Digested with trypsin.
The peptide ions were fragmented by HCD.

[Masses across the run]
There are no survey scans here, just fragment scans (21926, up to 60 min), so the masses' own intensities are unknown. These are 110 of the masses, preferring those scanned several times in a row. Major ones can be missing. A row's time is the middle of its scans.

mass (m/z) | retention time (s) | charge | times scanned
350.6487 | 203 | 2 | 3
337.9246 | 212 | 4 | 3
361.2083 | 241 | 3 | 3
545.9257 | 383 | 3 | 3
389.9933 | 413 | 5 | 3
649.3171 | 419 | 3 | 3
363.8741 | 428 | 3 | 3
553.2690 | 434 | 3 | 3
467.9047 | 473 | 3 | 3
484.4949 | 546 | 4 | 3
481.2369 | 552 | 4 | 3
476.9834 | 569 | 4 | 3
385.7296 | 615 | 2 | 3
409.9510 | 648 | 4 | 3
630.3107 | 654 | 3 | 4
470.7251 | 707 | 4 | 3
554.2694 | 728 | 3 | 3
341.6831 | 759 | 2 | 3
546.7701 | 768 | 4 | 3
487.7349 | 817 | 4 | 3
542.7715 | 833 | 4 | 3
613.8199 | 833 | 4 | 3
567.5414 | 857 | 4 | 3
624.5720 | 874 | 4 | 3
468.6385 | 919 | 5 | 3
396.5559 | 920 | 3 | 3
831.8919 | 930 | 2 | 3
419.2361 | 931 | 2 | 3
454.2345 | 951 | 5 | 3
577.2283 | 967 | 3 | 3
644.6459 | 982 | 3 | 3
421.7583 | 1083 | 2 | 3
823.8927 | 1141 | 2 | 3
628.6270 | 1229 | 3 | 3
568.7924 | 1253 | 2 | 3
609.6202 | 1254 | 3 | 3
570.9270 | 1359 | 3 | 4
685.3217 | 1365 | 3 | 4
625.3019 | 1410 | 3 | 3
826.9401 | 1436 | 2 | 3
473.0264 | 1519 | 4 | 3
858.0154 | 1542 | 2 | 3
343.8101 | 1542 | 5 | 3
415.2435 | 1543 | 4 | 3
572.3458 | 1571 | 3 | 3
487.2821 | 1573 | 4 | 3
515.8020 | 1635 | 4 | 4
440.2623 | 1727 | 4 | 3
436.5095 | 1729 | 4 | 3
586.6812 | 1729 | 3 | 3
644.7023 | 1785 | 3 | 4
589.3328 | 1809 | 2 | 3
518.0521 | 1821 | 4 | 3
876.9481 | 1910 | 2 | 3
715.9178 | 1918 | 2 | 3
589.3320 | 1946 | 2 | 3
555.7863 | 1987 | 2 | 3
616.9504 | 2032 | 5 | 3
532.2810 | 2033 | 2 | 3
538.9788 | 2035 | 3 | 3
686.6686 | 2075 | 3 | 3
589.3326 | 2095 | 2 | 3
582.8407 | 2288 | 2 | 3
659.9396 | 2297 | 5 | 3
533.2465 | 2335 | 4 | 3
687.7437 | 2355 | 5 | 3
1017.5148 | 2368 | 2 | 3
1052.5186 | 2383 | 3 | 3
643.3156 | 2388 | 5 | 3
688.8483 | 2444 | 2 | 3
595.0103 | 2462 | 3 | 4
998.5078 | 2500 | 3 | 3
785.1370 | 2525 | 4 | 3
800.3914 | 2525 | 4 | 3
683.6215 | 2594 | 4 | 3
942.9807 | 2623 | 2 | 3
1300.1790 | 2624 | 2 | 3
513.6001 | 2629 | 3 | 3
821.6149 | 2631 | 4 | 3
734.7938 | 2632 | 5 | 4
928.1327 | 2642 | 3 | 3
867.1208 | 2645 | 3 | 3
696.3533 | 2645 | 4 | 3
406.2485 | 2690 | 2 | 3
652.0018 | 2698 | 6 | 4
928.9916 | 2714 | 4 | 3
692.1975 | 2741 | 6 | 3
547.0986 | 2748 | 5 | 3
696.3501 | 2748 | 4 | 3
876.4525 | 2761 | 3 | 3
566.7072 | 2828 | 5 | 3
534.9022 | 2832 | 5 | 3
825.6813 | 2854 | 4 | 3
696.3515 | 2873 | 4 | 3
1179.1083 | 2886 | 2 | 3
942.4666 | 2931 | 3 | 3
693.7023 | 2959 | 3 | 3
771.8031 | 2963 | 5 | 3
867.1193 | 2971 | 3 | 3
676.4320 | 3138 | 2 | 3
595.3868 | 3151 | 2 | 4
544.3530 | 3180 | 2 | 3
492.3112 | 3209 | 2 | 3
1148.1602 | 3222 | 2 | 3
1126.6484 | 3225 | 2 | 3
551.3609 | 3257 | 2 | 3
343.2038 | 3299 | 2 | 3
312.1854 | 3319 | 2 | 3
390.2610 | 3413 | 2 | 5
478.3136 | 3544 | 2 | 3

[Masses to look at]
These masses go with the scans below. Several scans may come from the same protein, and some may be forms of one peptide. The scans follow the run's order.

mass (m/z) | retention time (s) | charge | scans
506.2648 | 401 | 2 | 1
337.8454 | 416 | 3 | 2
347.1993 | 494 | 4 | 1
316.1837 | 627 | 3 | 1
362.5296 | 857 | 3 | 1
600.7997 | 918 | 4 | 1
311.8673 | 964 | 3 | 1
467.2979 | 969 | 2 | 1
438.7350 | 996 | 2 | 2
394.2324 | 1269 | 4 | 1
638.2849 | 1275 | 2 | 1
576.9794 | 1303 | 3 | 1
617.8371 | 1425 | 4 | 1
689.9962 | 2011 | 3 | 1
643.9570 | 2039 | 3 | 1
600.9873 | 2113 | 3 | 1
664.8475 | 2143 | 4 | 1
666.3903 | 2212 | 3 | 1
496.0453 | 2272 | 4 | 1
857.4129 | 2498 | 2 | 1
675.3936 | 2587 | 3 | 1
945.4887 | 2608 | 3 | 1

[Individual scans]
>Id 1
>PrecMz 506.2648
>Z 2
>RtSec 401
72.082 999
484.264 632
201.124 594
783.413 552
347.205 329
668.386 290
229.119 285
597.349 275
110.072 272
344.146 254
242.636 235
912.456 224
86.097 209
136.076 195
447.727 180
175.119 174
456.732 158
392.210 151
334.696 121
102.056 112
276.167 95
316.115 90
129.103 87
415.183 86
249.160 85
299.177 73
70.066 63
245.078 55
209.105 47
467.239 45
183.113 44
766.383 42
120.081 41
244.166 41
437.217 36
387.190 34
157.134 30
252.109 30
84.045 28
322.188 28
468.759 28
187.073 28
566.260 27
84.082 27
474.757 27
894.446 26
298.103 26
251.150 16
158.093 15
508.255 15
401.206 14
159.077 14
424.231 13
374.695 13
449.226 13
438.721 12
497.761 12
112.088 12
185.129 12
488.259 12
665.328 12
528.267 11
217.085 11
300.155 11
Annotation: y1 +R = 175.119, y2 +T = 276.167, y3 +A = 347.205, y4 +H = 484.264, y4 2+ = 242.636, y5 +L = 597.349, y5 2+ = 299.177, y6 +A = 668.386, y6 2+ = 334.696, y7 +D = 783.413, y7 2+ = 392.210, y8 +E = 912.456, y8 2+ = 456.732, b2 +VE = 229.119, b3 +D = 344.146, b4 +A = 415.183, b5 +L = 528.267, b6 +H = 665.328, y1-NH3 = 158.093, y4-NH3 = 467.239, y7-NH3 = 766.383, y8-H2O = 894.446, y8-H2O 2+ = 447.727, a2 = 201.124, a4 = 387.190, int. AL-CO = 157.134, int. DA-CO = 159.077, int. AL = 185.129, int. DA = 187.073, int. HA = 209.105, int. ED-CO = 217.085, int. ED = 245.078, int. LH = 251.150, int. EDA-H2O = 298.103, int. DAL = 300.155, int. EDA = 316.115, int. ALH = 322.188, int. DALH = 437.217, V immonium = 72.082, E-H2O immonium = 84.045, L/I immonium = 86.097, E immonium = 102.056, H immonium = 110.072, R-NH3 immonium = 112.088
Match: VEDALHATR
Match probability: 0.99

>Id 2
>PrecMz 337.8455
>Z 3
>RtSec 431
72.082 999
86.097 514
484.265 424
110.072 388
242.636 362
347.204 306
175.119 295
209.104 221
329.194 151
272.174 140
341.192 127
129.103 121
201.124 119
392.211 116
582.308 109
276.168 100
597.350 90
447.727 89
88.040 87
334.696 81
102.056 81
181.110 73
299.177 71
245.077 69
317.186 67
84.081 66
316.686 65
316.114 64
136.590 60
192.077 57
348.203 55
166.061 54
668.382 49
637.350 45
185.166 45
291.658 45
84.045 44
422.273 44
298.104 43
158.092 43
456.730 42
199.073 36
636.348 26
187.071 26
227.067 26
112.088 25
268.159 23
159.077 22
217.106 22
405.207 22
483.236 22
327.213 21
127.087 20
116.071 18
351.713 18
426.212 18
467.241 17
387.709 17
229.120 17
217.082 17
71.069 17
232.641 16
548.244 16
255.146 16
Same neutral mass as scan 1, at another charge. Recurring here: scan 1's y4, y4 2+, y5, y5 2+, y6, y6 2+, y7 2+ and y8 2+.
Annotation: y1 +R = 175.119, y2 +T = 276.168, y3 +A = 347.204, y4 +H = 484.265, y4 2+ = 242.636, y5 +L = 597.350, y5 2+ = 299.177, y6 +A = 668.382, y6 2+ = 334.696, y7 2+ +D = 392.211, y8 2+ +E = 456.730, b2 +VE = 229.120, y1-NH3 = 158.092, y3-H2O = 329.194, y4-NH3 = 467.241, y8-H2O 2+ = 447.727, a2 = 201.124, int. DA-CO = 159.077, int. HA-CO = 181.110, int. DA = 187.071, int. HA = 209.104, int. ED-CO = 217.082, int. ED-H2O = 227.067, int. ED = 245.077, int. EDA-H2O = 298.104, int. EDA = 316.114, V immonium = 72.082, E-H2O immonium = 84.045, L/I immonium = 86.097, D immonium = 88.040, E immonium = 102.056, H immonium = 110.072, R-NH3 immonium = 112.088
Match: VEDALHATR
Match probability: 0.99

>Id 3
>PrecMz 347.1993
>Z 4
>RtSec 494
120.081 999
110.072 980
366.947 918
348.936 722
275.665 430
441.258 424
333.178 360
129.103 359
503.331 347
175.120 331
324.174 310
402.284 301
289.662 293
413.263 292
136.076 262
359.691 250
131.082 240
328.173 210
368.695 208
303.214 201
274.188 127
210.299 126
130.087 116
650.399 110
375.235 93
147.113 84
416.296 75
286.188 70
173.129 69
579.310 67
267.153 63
Annotation: y1 +K = 147.113, y2 +R = 303.214, y3 +V = 402.284, y4 +T = 503.331, y5 +F = 650.399, b3 +NRG = 328.173, b4 +L = 441.258, b5 2+ +H = 289.662, b6 2+ +S = 333.178, b7 2+ +A = 368.695, y1-H2O = 129.103, y1-NH3 = 130.087, y2-NH3 = 286.188, b6-H2O 2+ = 324.174, b7-H2O 2+ = 359.691, a4 = 413.263, H immonium = 110.072, F immonium = 120.081
Match: NRGLHSAFTVRK
Match probability: 0.99

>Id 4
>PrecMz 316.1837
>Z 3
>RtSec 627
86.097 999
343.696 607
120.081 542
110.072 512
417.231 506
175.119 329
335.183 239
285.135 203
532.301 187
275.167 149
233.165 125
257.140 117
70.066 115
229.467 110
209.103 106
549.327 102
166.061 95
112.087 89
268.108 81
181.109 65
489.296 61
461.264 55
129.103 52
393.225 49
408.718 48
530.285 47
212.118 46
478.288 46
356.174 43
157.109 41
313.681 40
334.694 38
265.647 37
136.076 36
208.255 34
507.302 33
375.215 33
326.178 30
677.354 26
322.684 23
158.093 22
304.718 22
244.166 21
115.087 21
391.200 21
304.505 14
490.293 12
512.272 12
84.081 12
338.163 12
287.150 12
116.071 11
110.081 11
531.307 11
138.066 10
Annotation: y1 +R = 175.119, y3 +FR = 478.288, y4 +A = 549.327, y4 2+ = 275.167, y5 2+ +H = 343.696, y5 3+ = 229.467, y6 2+ +F = 417.231, y1-H2O = 157.109, y1-NH3 = 158.093, y3-NH3 = 461.264, y4-NH3 = 532.301, y5-NH3 2+ = 335.183, y6-NH3 2+ = 408.718, a2 = 233.165, int. HA-CO = 181.109, int. HA = 209.103, int. FH-CO = 257.140, int. FH = 285.135, int. FHA = 356.174, int. AFR = 375.215, int. HAFR = 512.272, L/I immonium = 86.097, H immonium = 110.072, R-NH3 immonium = 112.087, F immonium = 120.081
Match: LFHAFRR
Match probability: 0.99

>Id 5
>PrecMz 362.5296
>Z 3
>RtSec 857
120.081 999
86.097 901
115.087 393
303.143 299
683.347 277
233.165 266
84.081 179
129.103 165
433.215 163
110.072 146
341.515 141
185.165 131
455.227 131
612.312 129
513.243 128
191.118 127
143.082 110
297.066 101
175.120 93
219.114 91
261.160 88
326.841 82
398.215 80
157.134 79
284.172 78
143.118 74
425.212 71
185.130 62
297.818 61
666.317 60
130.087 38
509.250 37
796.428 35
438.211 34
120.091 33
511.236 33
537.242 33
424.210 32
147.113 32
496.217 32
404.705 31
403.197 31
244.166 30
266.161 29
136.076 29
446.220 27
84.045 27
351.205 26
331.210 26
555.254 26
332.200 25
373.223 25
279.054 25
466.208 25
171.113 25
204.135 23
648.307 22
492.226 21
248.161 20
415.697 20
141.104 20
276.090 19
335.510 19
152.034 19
Annotation: y1 +K = 147.113, y2 +H = 284.172, y3 +N = 398.215, y4 +D = 513.243, y5 +V = 612.312, y6 +A = 683.347, y7 +L = 796.428, b2 +AA = 143.082, y1-H2O = 129.103, y1-NH3 = 130.087, y2-H2O = 266.161, y4-NH3 = 496.217, y6-NH3 = 666.317, a2 = 115.087, int. AV-CO = 143.118, int. LA-CO = 157.134, int. AV = 171.113, int. LA = 185.130, int. AF-CO = 191.118, int. AF = 219.114, int. FL-CO = 233.165, int. FL = 261.160, int. AFL = 332.200, int. VDNH = 466.208, K-NH3 immonium = 84.081, L/I immonium = 86.097, H immonium = 110.072, F immonium = 120.081
Match: AAFLAVDNHK
Match probability: 0.99

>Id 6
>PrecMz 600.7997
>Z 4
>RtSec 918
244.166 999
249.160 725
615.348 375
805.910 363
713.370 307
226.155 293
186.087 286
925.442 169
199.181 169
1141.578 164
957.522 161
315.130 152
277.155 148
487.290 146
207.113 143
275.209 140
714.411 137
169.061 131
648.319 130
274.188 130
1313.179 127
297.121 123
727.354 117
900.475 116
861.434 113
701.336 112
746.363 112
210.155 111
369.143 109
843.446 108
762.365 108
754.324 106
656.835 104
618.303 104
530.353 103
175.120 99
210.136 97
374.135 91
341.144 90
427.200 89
Annotation: y2 +KK = 275.209, y4 +PN[Deamidated] = 487.290, y5 +Q = 615.348, y10 = 1141.578, y12 2+ +GN = 656.835, y13 2+ +L = 713.370, y15 2+ +GQ = 805.910, b2 +AN = 186.087, b3 +E = 315.130, y12-NH3 2+ = 648.319, y16-NH3 2+ = 861.434, b2-NH3 = 169.061, b3-H2O = 297.121, b4-NH3 = 369.143, int. DQP = 341.144
Match: ANEAYLQGQLGNPKGEDQPN[Deamidated]KK
Match probability: 0.90

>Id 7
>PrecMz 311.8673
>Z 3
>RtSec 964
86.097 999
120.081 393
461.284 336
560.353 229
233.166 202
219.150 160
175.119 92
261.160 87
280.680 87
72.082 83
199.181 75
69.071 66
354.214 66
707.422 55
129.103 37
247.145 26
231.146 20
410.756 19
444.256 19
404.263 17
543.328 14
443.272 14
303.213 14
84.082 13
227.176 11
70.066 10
Annotation: y1 +R = 175.119, y2 +K = 303.213, y3 +T = 404.263, y4 +G = 461.284, y4 2+ = 231.146, y5 +V = 560.353, y5 2+ = 280.680, y6 +F = 707.422, y6 2+ = 354.214, y7 2+ +L = 410.756, b2 +IL = 227.176, y4-H2O = 443.272, y4-NH3 = 444.256, y5-NH3 = 543.328, a2 = 199.181, int. FV-CO = 219.150, int. LF-CO = 233.166, int. FV = 247.145, int. LF = 261.160, V immonium = 72.082, K-NH3 immonium = 84.082, L/I immonium = 86.097, F immonium = 120.081
Match: ILFVGTKR
Match probability: 0.99

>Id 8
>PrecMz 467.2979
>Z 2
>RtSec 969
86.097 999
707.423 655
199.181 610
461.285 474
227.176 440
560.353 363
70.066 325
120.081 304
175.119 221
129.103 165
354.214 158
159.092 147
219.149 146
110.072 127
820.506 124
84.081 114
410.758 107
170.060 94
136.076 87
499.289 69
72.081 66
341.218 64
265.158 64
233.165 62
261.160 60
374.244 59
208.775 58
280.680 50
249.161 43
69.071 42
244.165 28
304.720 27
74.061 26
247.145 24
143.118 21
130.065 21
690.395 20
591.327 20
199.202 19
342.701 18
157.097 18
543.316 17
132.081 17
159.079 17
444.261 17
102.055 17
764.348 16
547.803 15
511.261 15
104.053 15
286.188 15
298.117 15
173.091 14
Same neutral mass as scan 7, in a different charge state and at about the same time. Recurring here: that scan's b2, y1, y4, y5, y5 2+, y6, y6 2+ and y7 2+.
Annotation: y1 +R = 175.119, y4 +GTK = 461.285, y5 +V = 560.353, y5 2+ = 280.680, y6 +F = 707.423, y6 2+ = 354.214, y7 +L = 820.506, y7 2+ = 410.758, b2 +IL = 227.176, b3 +F = 374.244, y2-NH3 = 286.188, y4-NH3 = 444.261, y6-NH3 = 690.395, a2 = 199.181, int. VG-CO = 129.103, int. VG = 157.097, int. GT = 159.079, int. FV-CO = 219.149, int. LF-CO = 233.165, int. FV = 247.145, int. LF = 261.160, V immonium = 72.081, T immonium = 74.061, K-NH3 immonium = 84.081, L/I immonium = 86.097, F immonium = 120.081
Match: ILFVGTKR
Match probability: 0.99

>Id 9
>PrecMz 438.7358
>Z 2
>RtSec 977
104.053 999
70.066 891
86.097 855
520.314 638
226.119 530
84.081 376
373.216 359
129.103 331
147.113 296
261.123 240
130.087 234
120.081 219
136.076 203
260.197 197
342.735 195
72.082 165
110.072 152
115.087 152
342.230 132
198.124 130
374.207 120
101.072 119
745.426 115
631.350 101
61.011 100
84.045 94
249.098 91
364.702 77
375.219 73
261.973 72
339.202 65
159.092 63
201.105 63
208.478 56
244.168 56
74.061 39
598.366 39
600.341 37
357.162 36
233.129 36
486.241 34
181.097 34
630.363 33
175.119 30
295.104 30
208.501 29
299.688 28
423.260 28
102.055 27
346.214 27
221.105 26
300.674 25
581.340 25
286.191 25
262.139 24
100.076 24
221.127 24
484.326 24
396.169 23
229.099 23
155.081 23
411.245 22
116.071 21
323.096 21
Annotation: y1 +K = 147.113, y2 +I = 260.197, y3 +Y = 423.260, y4 +P = 520.314, y6 +PQ = 745.426, y6 2+ = 373.216, b2 +MP = 229.099, b3 +Q = 357.162, y1-H2O = 129.103, y1-NH3 = 130.087, y5-NH3 = 631.350, y6-NH3 2+ = 364.702, a2 = 201.105, int. PQ-CO = 198.124, int. PQ = 226.119, int. PY-CO = 233.129, int. PY = 261.123, int. PYI = 374.207, P immonium = 70.066, Q-NH3 immonium = 84.045, K-NH3 immonium = 84.081, L/I immonium = 86.097, Q immonium = 101.072, M immonium = 104.053, Y immonium = 136.076
Match: MPQPYIK
Match probability: 0.99

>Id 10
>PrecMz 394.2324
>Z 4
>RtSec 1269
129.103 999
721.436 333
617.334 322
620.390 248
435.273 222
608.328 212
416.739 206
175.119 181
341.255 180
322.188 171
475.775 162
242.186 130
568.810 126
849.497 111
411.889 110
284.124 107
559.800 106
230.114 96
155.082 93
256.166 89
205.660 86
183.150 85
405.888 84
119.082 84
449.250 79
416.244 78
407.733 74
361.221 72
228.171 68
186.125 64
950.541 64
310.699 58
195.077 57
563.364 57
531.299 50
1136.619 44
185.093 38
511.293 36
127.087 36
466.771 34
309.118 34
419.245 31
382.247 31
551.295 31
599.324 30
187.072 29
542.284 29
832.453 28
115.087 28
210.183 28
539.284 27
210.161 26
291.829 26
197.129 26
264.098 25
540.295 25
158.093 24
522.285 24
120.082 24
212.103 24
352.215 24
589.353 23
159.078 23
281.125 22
Annotation: y1 +R = 175.119, y2 +F = 322.188, y3 +L = 435.273, y4 +K = 563.364, y5 +G = 620.390, y5 2+ = 310.699, y6 +T = 721.436, y6 2+ = 361.221, y7 +Q = 849.497, y8 +T = 950.541, y8 2+ = 475.775, y9 2+ +E = 540.295, y10 +G = 1136.619, y10 2+ = 568.810, y11 2+ +P = 617.334, y11 3+ = 411.889, b2 +LK = 242.186, b3 +V = 341.255, y1-NH3 = 158.093, y6-H2O 2+ = 352.215, y7-H2O 2+ = 416.244, y7-NH3 2+ = 416.739, y8-H2O 2+ = 466.771, y9-H2O 2+ = 531.299, y10-H2O 2+ = 559.800, y11-H2O 2+ = 608.328, int. PG-CO = 127.087, int. PG = 155.082, int. TG = 159.078, int. GK = 186.125, int. GE = 187.072, int. VP = 197.129, int. TQ-H2O = 212.103, int. KV = 228.171, int. TQ = 230.114, int. PGE = 284.124, int. KVPG = 382.247, F immonium = 120.082
Match: LKVPGETQTGKLFR
Match probability: 0.99

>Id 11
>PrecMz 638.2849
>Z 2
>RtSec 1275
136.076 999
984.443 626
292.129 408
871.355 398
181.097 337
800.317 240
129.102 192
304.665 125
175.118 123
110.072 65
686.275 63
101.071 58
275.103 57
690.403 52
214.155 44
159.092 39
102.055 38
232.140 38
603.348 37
Annotation: y1 +R = 175.118, y2 +G = 232.140, y5 +C[Carbamidomethyl]YM = 686.275, y6 +N = 800.317, y7 +A = 871.355, y8 +L = 984.443, b2 +YQ = 292.129, b2-NH3 = 275.103, Q immonium = 101.071, Y immonium = 136.076
Match: YQLANC[Carbamidomethyl]YMGR
Match probability: 0.99

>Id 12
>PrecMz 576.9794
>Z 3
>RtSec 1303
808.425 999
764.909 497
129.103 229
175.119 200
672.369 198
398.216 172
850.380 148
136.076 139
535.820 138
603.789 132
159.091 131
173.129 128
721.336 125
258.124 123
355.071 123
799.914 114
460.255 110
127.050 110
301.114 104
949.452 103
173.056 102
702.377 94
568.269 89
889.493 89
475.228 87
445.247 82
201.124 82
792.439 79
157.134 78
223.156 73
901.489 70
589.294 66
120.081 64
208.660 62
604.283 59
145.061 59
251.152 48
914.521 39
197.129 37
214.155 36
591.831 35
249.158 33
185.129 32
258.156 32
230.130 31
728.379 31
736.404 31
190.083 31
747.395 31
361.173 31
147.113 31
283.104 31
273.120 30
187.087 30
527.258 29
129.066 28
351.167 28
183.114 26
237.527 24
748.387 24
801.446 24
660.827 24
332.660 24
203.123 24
Annotation: y1 +R = 175.119, y4 +GVE = 460.255, y5 +E = 589.294, y6 +I = 702.377, y7 +V = 801.446, y9 2+ +RI = 535.820, y12 2+ +GTD = 672.369, y13 2+ +Q = 736.404, y14 2+ +G = 764.909, y15 2+ +S = 808.425, b2 +IS = 201.124, y15-NH3 2+ = 799.914, b2-H2O = 183.114, a2 = 173.129, int. SG-H2O = 127.050, int. SG = 145.061, int. SGQ = 273.120
Match: ISGQGTDRIVIEGVER
Match probability: 0.99

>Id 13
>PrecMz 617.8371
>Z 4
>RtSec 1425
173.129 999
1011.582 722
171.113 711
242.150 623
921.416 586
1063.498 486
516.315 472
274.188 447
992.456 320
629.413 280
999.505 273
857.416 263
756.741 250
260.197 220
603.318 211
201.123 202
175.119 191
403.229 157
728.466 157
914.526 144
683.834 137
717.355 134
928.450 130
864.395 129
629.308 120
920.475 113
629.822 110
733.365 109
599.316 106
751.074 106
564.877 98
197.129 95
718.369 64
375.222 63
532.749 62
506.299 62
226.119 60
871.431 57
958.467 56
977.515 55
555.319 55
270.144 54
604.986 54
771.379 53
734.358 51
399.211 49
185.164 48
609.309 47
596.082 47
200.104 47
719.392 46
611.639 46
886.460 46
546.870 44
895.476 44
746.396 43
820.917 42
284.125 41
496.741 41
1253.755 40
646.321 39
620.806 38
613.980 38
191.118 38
Annotation: y1 +R = 175.119, y2 +V = 274.188, y3 +E = 403.229, y4 +L = 516.315, y6 +VI = 728.466, y8 +GE = 914.526, y9 +P = 1011.582, y9 2+ = 506.299, y19 3+ = 756.741, y20 4+ +L = 596.082, b2 +SL = 201.123, b5 +NQR = 599.316, b6 +F = 746.396, b8 +PD = 958.467, b16 2+ = 920.475, b16 3+ = 613.980, a2 = 173.129, int. PGE = 284.125, int. NQR = 399.211
Match: SLNQRFPDKENKPGEVILEVR
Match probability: 0.99
Probably mixed in: AVAAGM[Oxidation]NPMDLK, 2+, precursor 617.30. Ions: b2 = 171.113, b3 = 242.150, y2 = 260.197, y3 = 375.222, y5 = 603.318, y6 = 717.355, y7 = 864.395, y8 = 921.416, y9 = 992.456

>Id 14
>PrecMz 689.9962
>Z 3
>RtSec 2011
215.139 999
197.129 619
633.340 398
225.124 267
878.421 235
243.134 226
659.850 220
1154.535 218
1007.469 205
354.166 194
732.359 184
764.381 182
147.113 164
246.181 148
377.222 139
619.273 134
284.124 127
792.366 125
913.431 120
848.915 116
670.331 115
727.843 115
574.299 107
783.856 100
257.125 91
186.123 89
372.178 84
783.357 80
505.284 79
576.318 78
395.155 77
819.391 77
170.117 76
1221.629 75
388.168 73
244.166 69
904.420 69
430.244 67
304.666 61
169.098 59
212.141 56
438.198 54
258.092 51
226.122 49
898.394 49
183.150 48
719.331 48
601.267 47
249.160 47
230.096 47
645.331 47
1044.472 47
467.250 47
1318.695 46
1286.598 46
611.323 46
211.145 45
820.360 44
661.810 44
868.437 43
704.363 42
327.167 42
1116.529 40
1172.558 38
Annotation: y1 +K = 147.113, y2 +V = 246.181, y3 +M = 377.222, y4 +Q = 505.284, y5 +A = 576.318, y6 +G = 633.340, y7 +M = 764.381, y8 +N = 878.421, y9 +E = 1007.469, y10 +F = 1154.535, y11 2+ +K[Carbamidomethyl] = 670.331, y12 2+ +D = 727.843, y13 2+ +E = 792.366, y14 2+ +L = 848.915, y15 2+ +E = 913.431, b2 +EI = 243.134, b3 +E = 372.178, y11-NH3 2+ = 661.810, y12-NH3 2+ = 719.331, y13-H2O 2+ = 783.357, y13-NH3 2+ = 783.856, y15-H2O 2+ = 904.420, b2-H2O = 225.124, b3-H2O = 354.166, b4-H2O = 467.250, b9-H2O = 1172.558, b10-H2O = 1286.598, a2 = 215.139, int. GAQ = 257.125, int. MGAQ = 388.168
Match: EIELEDK[Carbamidomethyl]FENMGAQMVK
Match probability: 0.85
Alternatives: EIELED[Carbamidomethyl]KFENMGAQMVK, probability 0.05
The peaks do not settle the modification site.

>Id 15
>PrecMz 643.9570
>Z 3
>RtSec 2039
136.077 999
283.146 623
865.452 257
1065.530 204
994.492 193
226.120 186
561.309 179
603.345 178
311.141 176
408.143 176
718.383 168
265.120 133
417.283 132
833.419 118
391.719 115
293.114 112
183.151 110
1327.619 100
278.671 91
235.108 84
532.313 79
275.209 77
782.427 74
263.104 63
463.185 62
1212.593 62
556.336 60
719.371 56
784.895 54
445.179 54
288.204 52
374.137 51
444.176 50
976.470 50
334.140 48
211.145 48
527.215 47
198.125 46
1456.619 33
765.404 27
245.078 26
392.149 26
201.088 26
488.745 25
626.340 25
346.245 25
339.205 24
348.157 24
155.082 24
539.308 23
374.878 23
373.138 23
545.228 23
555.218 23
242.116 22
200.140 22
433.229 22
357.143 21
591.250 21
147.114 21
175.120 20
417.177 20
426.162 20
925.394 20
Annotation: y1 +K = 147.114, y2 +K = 275.209, y3 +A = 346.245, y4 +A = 417.283, y5 +D = 532.313, y6 +A = 603.345, y7 +D = 718.383, y8 +F = 865.452, y8 2+ = 433.229, y9 +E = 994.492, y10 +A = 1065.530, y11 +F = 1212.593, y12 +D = 1327.619, b2 +YF = 311.141, y9-H2O = 976.470, y9-H2O 2+ = 488.745, a2 = 283.146, int. AK = 200.140, int. AE = 201.088, int. DF-CO = 235.108, int. ED = 245.078, int. DF = 263.104, int. YE-CO = 265.120, int. YE = 293.114, int. DFA = 334.140, int. FAE = 348.157, int. DADA = 373.138, int. EDF-H2O = 374.137, int. EDF = 392.149, int. YED = 408.143, int. EDFA = 463.185, Y immonium = 136.077
Match: YFYEDFAEFDADAAKK
Match probability: 0.99

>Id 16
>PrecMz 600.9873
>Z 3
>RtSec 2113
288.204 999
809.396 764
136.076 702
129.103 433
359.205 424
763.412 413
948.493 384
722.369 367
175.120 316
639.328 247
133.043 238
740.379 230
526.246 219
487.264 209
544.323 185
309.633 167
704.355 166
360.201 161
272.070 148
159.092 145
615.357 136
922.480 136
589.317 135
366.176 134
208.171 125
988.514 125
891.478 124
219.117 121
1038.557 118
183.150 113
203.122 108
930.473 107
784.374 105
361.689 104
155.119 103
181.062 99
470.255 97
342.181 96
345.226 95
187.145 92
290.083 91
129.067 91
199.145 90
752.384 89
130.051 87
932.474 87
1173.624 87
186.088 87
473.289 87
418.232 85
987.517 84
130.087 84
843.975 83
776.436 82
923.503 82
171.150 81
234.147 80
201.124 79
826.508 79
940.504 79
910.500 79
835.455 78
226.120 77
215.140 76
Annotation: y1 +R = 175.120, y3 +PS = 359.205, y4 +Q = 487.264, y6 +YL = 763.412, y7 +Q = 891.478, y8 +G = 948.493, b5 = 526.246, b6 +L = 639.328, b7 +T = 740.379, y3-NH3 = 342.181, b7-H2O = 722.369, b7-H2O 2+ = 361.689, b8-H2O = 835.455, b8-H2O 2+ = 418.232, Y immonium = 136.076
Match: HGVTMLTLGQYLQPSR
Match probability: 0.99

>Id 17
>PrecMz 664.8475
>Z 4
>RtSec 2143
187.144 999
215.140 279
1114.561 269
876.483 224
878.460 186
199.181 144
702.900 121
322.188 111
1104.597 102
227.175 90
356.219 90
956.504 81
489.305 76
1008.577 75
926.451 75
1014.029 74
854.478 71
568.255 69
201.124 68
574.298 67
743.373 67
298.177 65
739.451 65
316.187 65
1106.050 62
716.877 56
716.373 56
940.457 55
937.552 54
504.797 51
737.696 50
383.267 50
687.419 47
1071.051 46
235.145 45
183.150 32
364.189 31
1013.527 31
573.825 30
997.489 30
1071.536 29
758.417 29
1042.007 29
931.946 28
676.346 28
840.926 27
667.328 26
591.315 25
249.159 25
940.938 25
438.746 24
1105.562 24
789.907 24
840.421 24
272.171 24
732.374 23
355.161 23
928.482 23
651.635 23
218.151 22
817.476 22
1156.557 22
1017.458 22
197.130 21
Annotation: y2 +AK = 218.151, y5 +GTI = 489.305, y7 +HL = 739.451, y8 +D = 854.478, y16 2+ = 878.460, y18 2+ +GV = 956.504, y19 2+ +N = 1013.527, y21 2+ +SD = 1114.561, y21 3+ = 743.373, b2 +TL = 215.140, b3 +T = 316.187, y2-NH3 = 201.124, y21-H2O 2+ = 1105.562, y21-NH3 2+ = 1106.050, b2-H2O = 197.130, b3-H2O = 298.177, a2 = 187.144, y19 2+ M+1 = 1014.029
Match: TLTISDNGVGMTRDEVIDHLGTIAK
Match probability: 0.99

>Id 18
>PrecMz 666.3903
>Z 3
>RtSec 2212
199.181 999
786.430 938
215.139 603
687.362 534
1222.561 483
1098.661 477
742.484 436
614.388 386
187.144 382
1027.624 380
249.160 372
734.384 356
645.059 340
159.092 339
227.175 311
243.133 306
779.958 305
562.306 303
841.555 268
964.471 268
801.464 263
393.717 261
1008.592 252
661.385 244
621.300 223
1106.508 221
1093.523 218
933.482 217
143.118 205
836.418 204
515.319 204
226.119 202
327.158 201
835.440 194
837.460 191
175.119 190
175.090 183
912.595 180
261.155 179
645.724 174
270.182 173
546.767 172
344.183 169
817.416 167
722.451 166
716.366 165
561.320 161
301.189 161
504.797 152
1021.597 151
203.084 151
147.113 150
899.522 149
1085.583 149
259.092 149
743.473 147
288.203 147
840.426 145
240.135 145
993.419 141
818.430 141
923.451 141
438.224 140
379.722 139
Annotation: y1 +K = 147.113, y3 +GP = 301.189, y5 +TL = 515.319, y6 +V = 614.388, y7 +K = 742.484, y8 +V = 841.555, y9 +A = 912.595, y10 +D = 1027.624, y11 +A = 1098.661, b6 = 687.362, b6 2+ = 344.183, b7 +V = 786.430, b7 2+ = 393.717, b8 +L = 899.522, b10 +AD = 1085.583, y5-H2O 2+ = 249.160, precursor-CH4SO 3+ = 645.059
Match: M[Oxidation]LRGVNVLADAVKVTLGPK
Match probability: 0.99
Probably mixed in: FRSETITEEELVGLMNK, 3+, precursor 666.01. Ions: y2 = 261.155, y5 = 562.306, b5 = 621.300, b6 = 734.384, b8 = 964.471, b9 = 1093.523, b10 = 1222.561

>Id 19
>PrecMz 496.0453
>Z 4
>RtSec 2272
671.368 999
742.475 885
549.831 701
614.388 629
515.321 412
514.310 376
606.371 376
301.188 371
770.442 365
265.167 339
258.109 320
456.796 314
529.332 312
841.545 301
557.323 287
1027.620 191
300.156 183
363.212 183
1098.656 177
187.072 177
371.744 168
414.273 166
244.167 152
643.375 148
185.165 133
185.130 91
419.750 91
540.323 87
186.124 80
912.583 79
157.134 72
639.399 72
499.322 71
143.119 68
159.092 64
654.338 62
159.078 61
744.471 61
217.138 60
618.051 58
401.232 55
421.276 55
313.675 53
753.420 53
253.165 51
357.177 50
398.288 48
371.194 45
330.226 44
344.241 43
Relative to scan 18, this peptide measures about 16.00 Da lighter. Shared peaks include scan 18's y3, y5, y6, y7, y8, y9, y10 and y11. Shifted by that mass: scan 18's b6 to 671.368, b7 to 770.442.
Annotation: y2 +PK = 244.167, y3 +G = 301.188, y4 +L = 414.273, y5 +T = 515.321, y6 +V = 614.388, y7 +K = 742.475, y7 2+ = 371.744, y8 +V = 841.545, y8 2+ = 421.276, y9 +A = 912.583, y9 2+ = 456.796, y10 +D = 1027.620, y10 2+ = 514.310, y11 +A = 1098.656, y11 2+ = 549.831, y12 2+ +L = 606.371, b3 +MLR = 401.232, b5 +GV = 557.323, b6 +N = 671.368, b7 +V = 770.442, b6-NH3 = 654.338, b7-NH3 = 753.420, a2 = 217.138, a5 = 529.332, a6 = 643.375, int. LA-CO = 157.134, int. AD-CO = 159.078, int. LA = 185.130, int. AD = 187.072, int. ADA = 258.109, int. LAD = 300.156, int. ADAV = 357.177, int. LADA = 371.194
Match: MLRGVNVLADAVKVTLGPK
Match probability: 0.99

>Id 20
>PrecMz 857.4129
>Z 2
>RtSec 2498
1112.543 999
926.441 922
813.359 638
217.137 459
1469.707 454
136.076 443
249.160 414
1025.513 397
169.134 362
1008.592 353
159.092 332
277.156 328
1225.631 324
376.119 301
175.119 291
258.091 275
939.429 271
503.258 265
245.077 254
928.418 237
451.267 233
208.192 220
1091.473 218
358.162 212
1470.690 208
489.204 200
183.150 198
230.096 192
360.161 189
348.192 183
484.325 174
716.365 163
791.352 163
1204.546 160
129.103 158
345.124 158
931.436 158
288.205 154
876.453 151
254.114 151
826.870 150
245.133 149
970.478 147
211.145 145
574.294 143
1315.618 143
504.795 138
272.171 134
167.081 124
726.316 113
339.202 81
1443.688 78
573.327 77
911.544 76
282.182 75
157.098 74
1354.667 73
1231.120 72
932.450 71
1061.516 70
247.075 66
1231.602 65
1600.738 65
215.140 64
Annotation: y1 +R = 175.119, y3 +LY = 451.267, y6 +SC[Carbamidomethyl]D = 813.359, y7 +I = 926.441, y8 +V = 1025.513, y9 +S = 1112.543, y10 +L = 1225.631, y11 +E = 1354.667, y12 +D = 1469.707, y13 +M = 1600.738, b2 +IM = 245.133, b3 +D = 360.161, b4 +E = 489.204, a2 = 217.137, int. DE = 245.077, int. MD = 247.075, int. LY-CO = 249.160, int. LY = 277.156, int. DEL = 358.162, int. MDE = 376.119, Y immonium = 136.076
Match: IMDELSVISC[Carbamidomethyl]DLYR
Match probability: 0.99

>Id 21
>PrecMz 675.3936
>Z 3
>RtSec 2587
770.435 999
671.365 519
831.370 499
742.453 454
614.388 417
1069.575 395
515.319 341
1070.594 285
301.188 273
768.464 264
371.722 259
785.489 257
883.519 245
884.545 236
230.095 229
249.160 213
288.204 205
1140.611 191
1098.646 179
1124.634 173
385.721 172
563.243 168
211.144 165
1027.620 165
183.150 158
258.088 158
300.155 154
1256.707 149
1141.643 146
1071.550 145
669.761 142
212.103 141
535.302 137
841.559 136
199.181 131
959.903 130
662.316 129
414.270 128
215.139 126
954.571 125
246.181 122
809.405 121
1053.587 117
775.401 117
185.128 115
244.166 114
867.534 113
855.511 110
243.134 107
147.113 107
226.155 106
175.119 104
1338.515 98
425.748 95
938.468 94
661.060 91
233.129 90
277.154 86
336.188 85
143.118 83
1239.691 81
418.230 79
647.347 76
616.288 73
Against scan 19, the neutral mass is about 43.01 Da heavier. Shared peaks include that scan's b6, b7, y2, y3, y4, y5 and y6. Shifted by that mass: that scan's y7 to 785.489.
Annotation: y1 +K = 147.113, y2 +P = 244.166, y3 +G = 301.188, y4 +L = 414.270, y5 +T = 515.319, y6 +V = 614.388, y7 +K[Carbamyl] = 785.489, b6 = 671.365, b6 2+ = 336.188, b7 +V = 770.435, b7 2+ = 385.721, b8 +L = 883.519, b10 +AD = 1069.575, b11 +A = 1140.611, b12 +V = 1239.691, y2-H2O = 226.155, y5-H2O 2+ = 249.160, y7-NH3 = 768.464, y8-NH3 = 867.534, y10-NH3 = 1053.587, y11-NH3 = 1124.634, int. LA = 185.128, int. TL = 215.139, int. LAD = 300.155
Match: MLRGVNVLADAVK[Carbamyl]VTLGPK
Match probability: 0.90

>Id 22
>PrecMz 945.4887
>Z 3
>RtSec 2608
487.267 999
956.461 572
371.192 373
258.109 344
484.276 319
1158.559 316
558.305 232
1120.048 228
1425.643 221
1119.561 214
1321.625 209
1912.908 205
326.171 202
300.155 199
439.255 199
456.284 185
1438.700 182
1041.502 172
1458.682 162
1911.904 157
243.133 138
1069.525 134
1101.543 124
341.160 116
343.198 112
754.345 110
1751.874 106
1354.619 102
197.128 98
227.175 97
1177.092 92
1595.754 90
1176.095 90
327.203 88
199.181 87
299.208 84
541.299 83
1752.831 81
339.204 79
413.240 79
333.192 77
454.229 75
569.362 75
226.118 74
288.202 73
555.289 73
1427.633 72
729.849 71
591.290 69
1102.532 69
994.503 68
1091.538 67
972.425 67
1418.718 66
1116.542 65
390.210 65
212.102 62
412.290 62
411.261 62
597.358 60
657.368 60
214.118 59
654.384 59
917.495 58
Annotation: y2 +WK = 333.192, y3 +G = 390.210, y4 +P = 487.267, y5 +A = 558.305, y6 +V = 657.368, y10 = 1101.543, y11 +G = 1158.559, y12 +Y = 1321.625, y13 +H = 1458.682, y13 2+ = 729.849, y17 = 1911.904, y17 2+ = 956.461, y19 2+ +GI = 1041.502, y21 2+ +GV = 1119.561, y22 2+ +L = 1176.095, b3 +AGE = 258.109, b4 +L = 371.192, b5 +L = 484.276, b6 +L = 597.358, b7 +G = 654.384, a4 = 343.198, a5 = 456.284, a6 = 569.362, int. PV = 197.128, int. LL-CO = 199.181, int. GVG = 214.118, int. APG = 226.118, int. LL = 227.175, int. EL = 243.133, int. GEL = 300.155, int. PVE = 326.171, int. LGVG = 327.203, int. PGW = 341.160, int. GELL = 413.240, int. IPVE = 439.255, int. PVEQ = 454.229, int. PVEQH = 591.290, y17 M+1 = 1912.908
Match: AGELLLGVGIPVEQHYGPMSEVAPGWK
Match probability: 0.99

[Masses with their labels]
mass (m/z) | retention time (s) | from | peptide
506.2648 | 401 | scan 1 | VEDALHATR
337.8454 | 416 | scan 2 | VEDALHATR
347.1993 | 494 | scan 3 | NRGLHSAFTVRK
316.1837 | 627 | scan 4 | LFHAFRR
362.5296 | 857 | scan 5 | AAFLAVDNHK
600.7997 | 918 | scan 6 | ANEAYLQGQLGNPKGEDQPN[Deamidated]KK
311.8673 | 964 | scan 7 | ILFVGTKR
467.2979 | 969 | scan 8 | ILFVGTKR
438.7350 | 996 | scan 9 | MPQPYIK
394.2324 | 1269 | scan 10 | LKVPGETQTGKLFR
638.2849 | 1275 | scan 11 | YQLANC[Carbamidomethyl]YMGR
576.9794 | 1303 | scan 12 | ISGQGTDRIVIEGVER
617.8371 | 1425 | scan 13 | SLNQRFPDKENKPGEVILEVR
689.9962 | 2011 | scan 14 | EIELEDK[Carbamidomethyl]FENMGAQMVK (site uncertain)
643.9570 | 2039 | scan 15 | YFYEDFAEFDADAAKK
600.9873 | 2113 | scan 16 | HGVTMLTLGQYLQPSR
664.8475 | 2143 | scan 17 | TLTISDNGVGMTRDEVIDHLGTIAK
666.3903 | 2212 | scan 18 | M[Oxidation]LRGVNVLADAVKVTLGPK
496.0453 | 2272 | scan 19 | MLRGVNVLADAVKVTLGPK
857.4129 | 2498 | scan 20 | IMDELSVISC[Carbamidomethyl]DLYR
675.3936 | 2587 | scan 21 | MLRGVNVLADAVK[Carbamyl]VTLGPK
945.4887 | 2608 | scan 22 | AGELLLGVGIPVEQHYGPMSEVAPGWK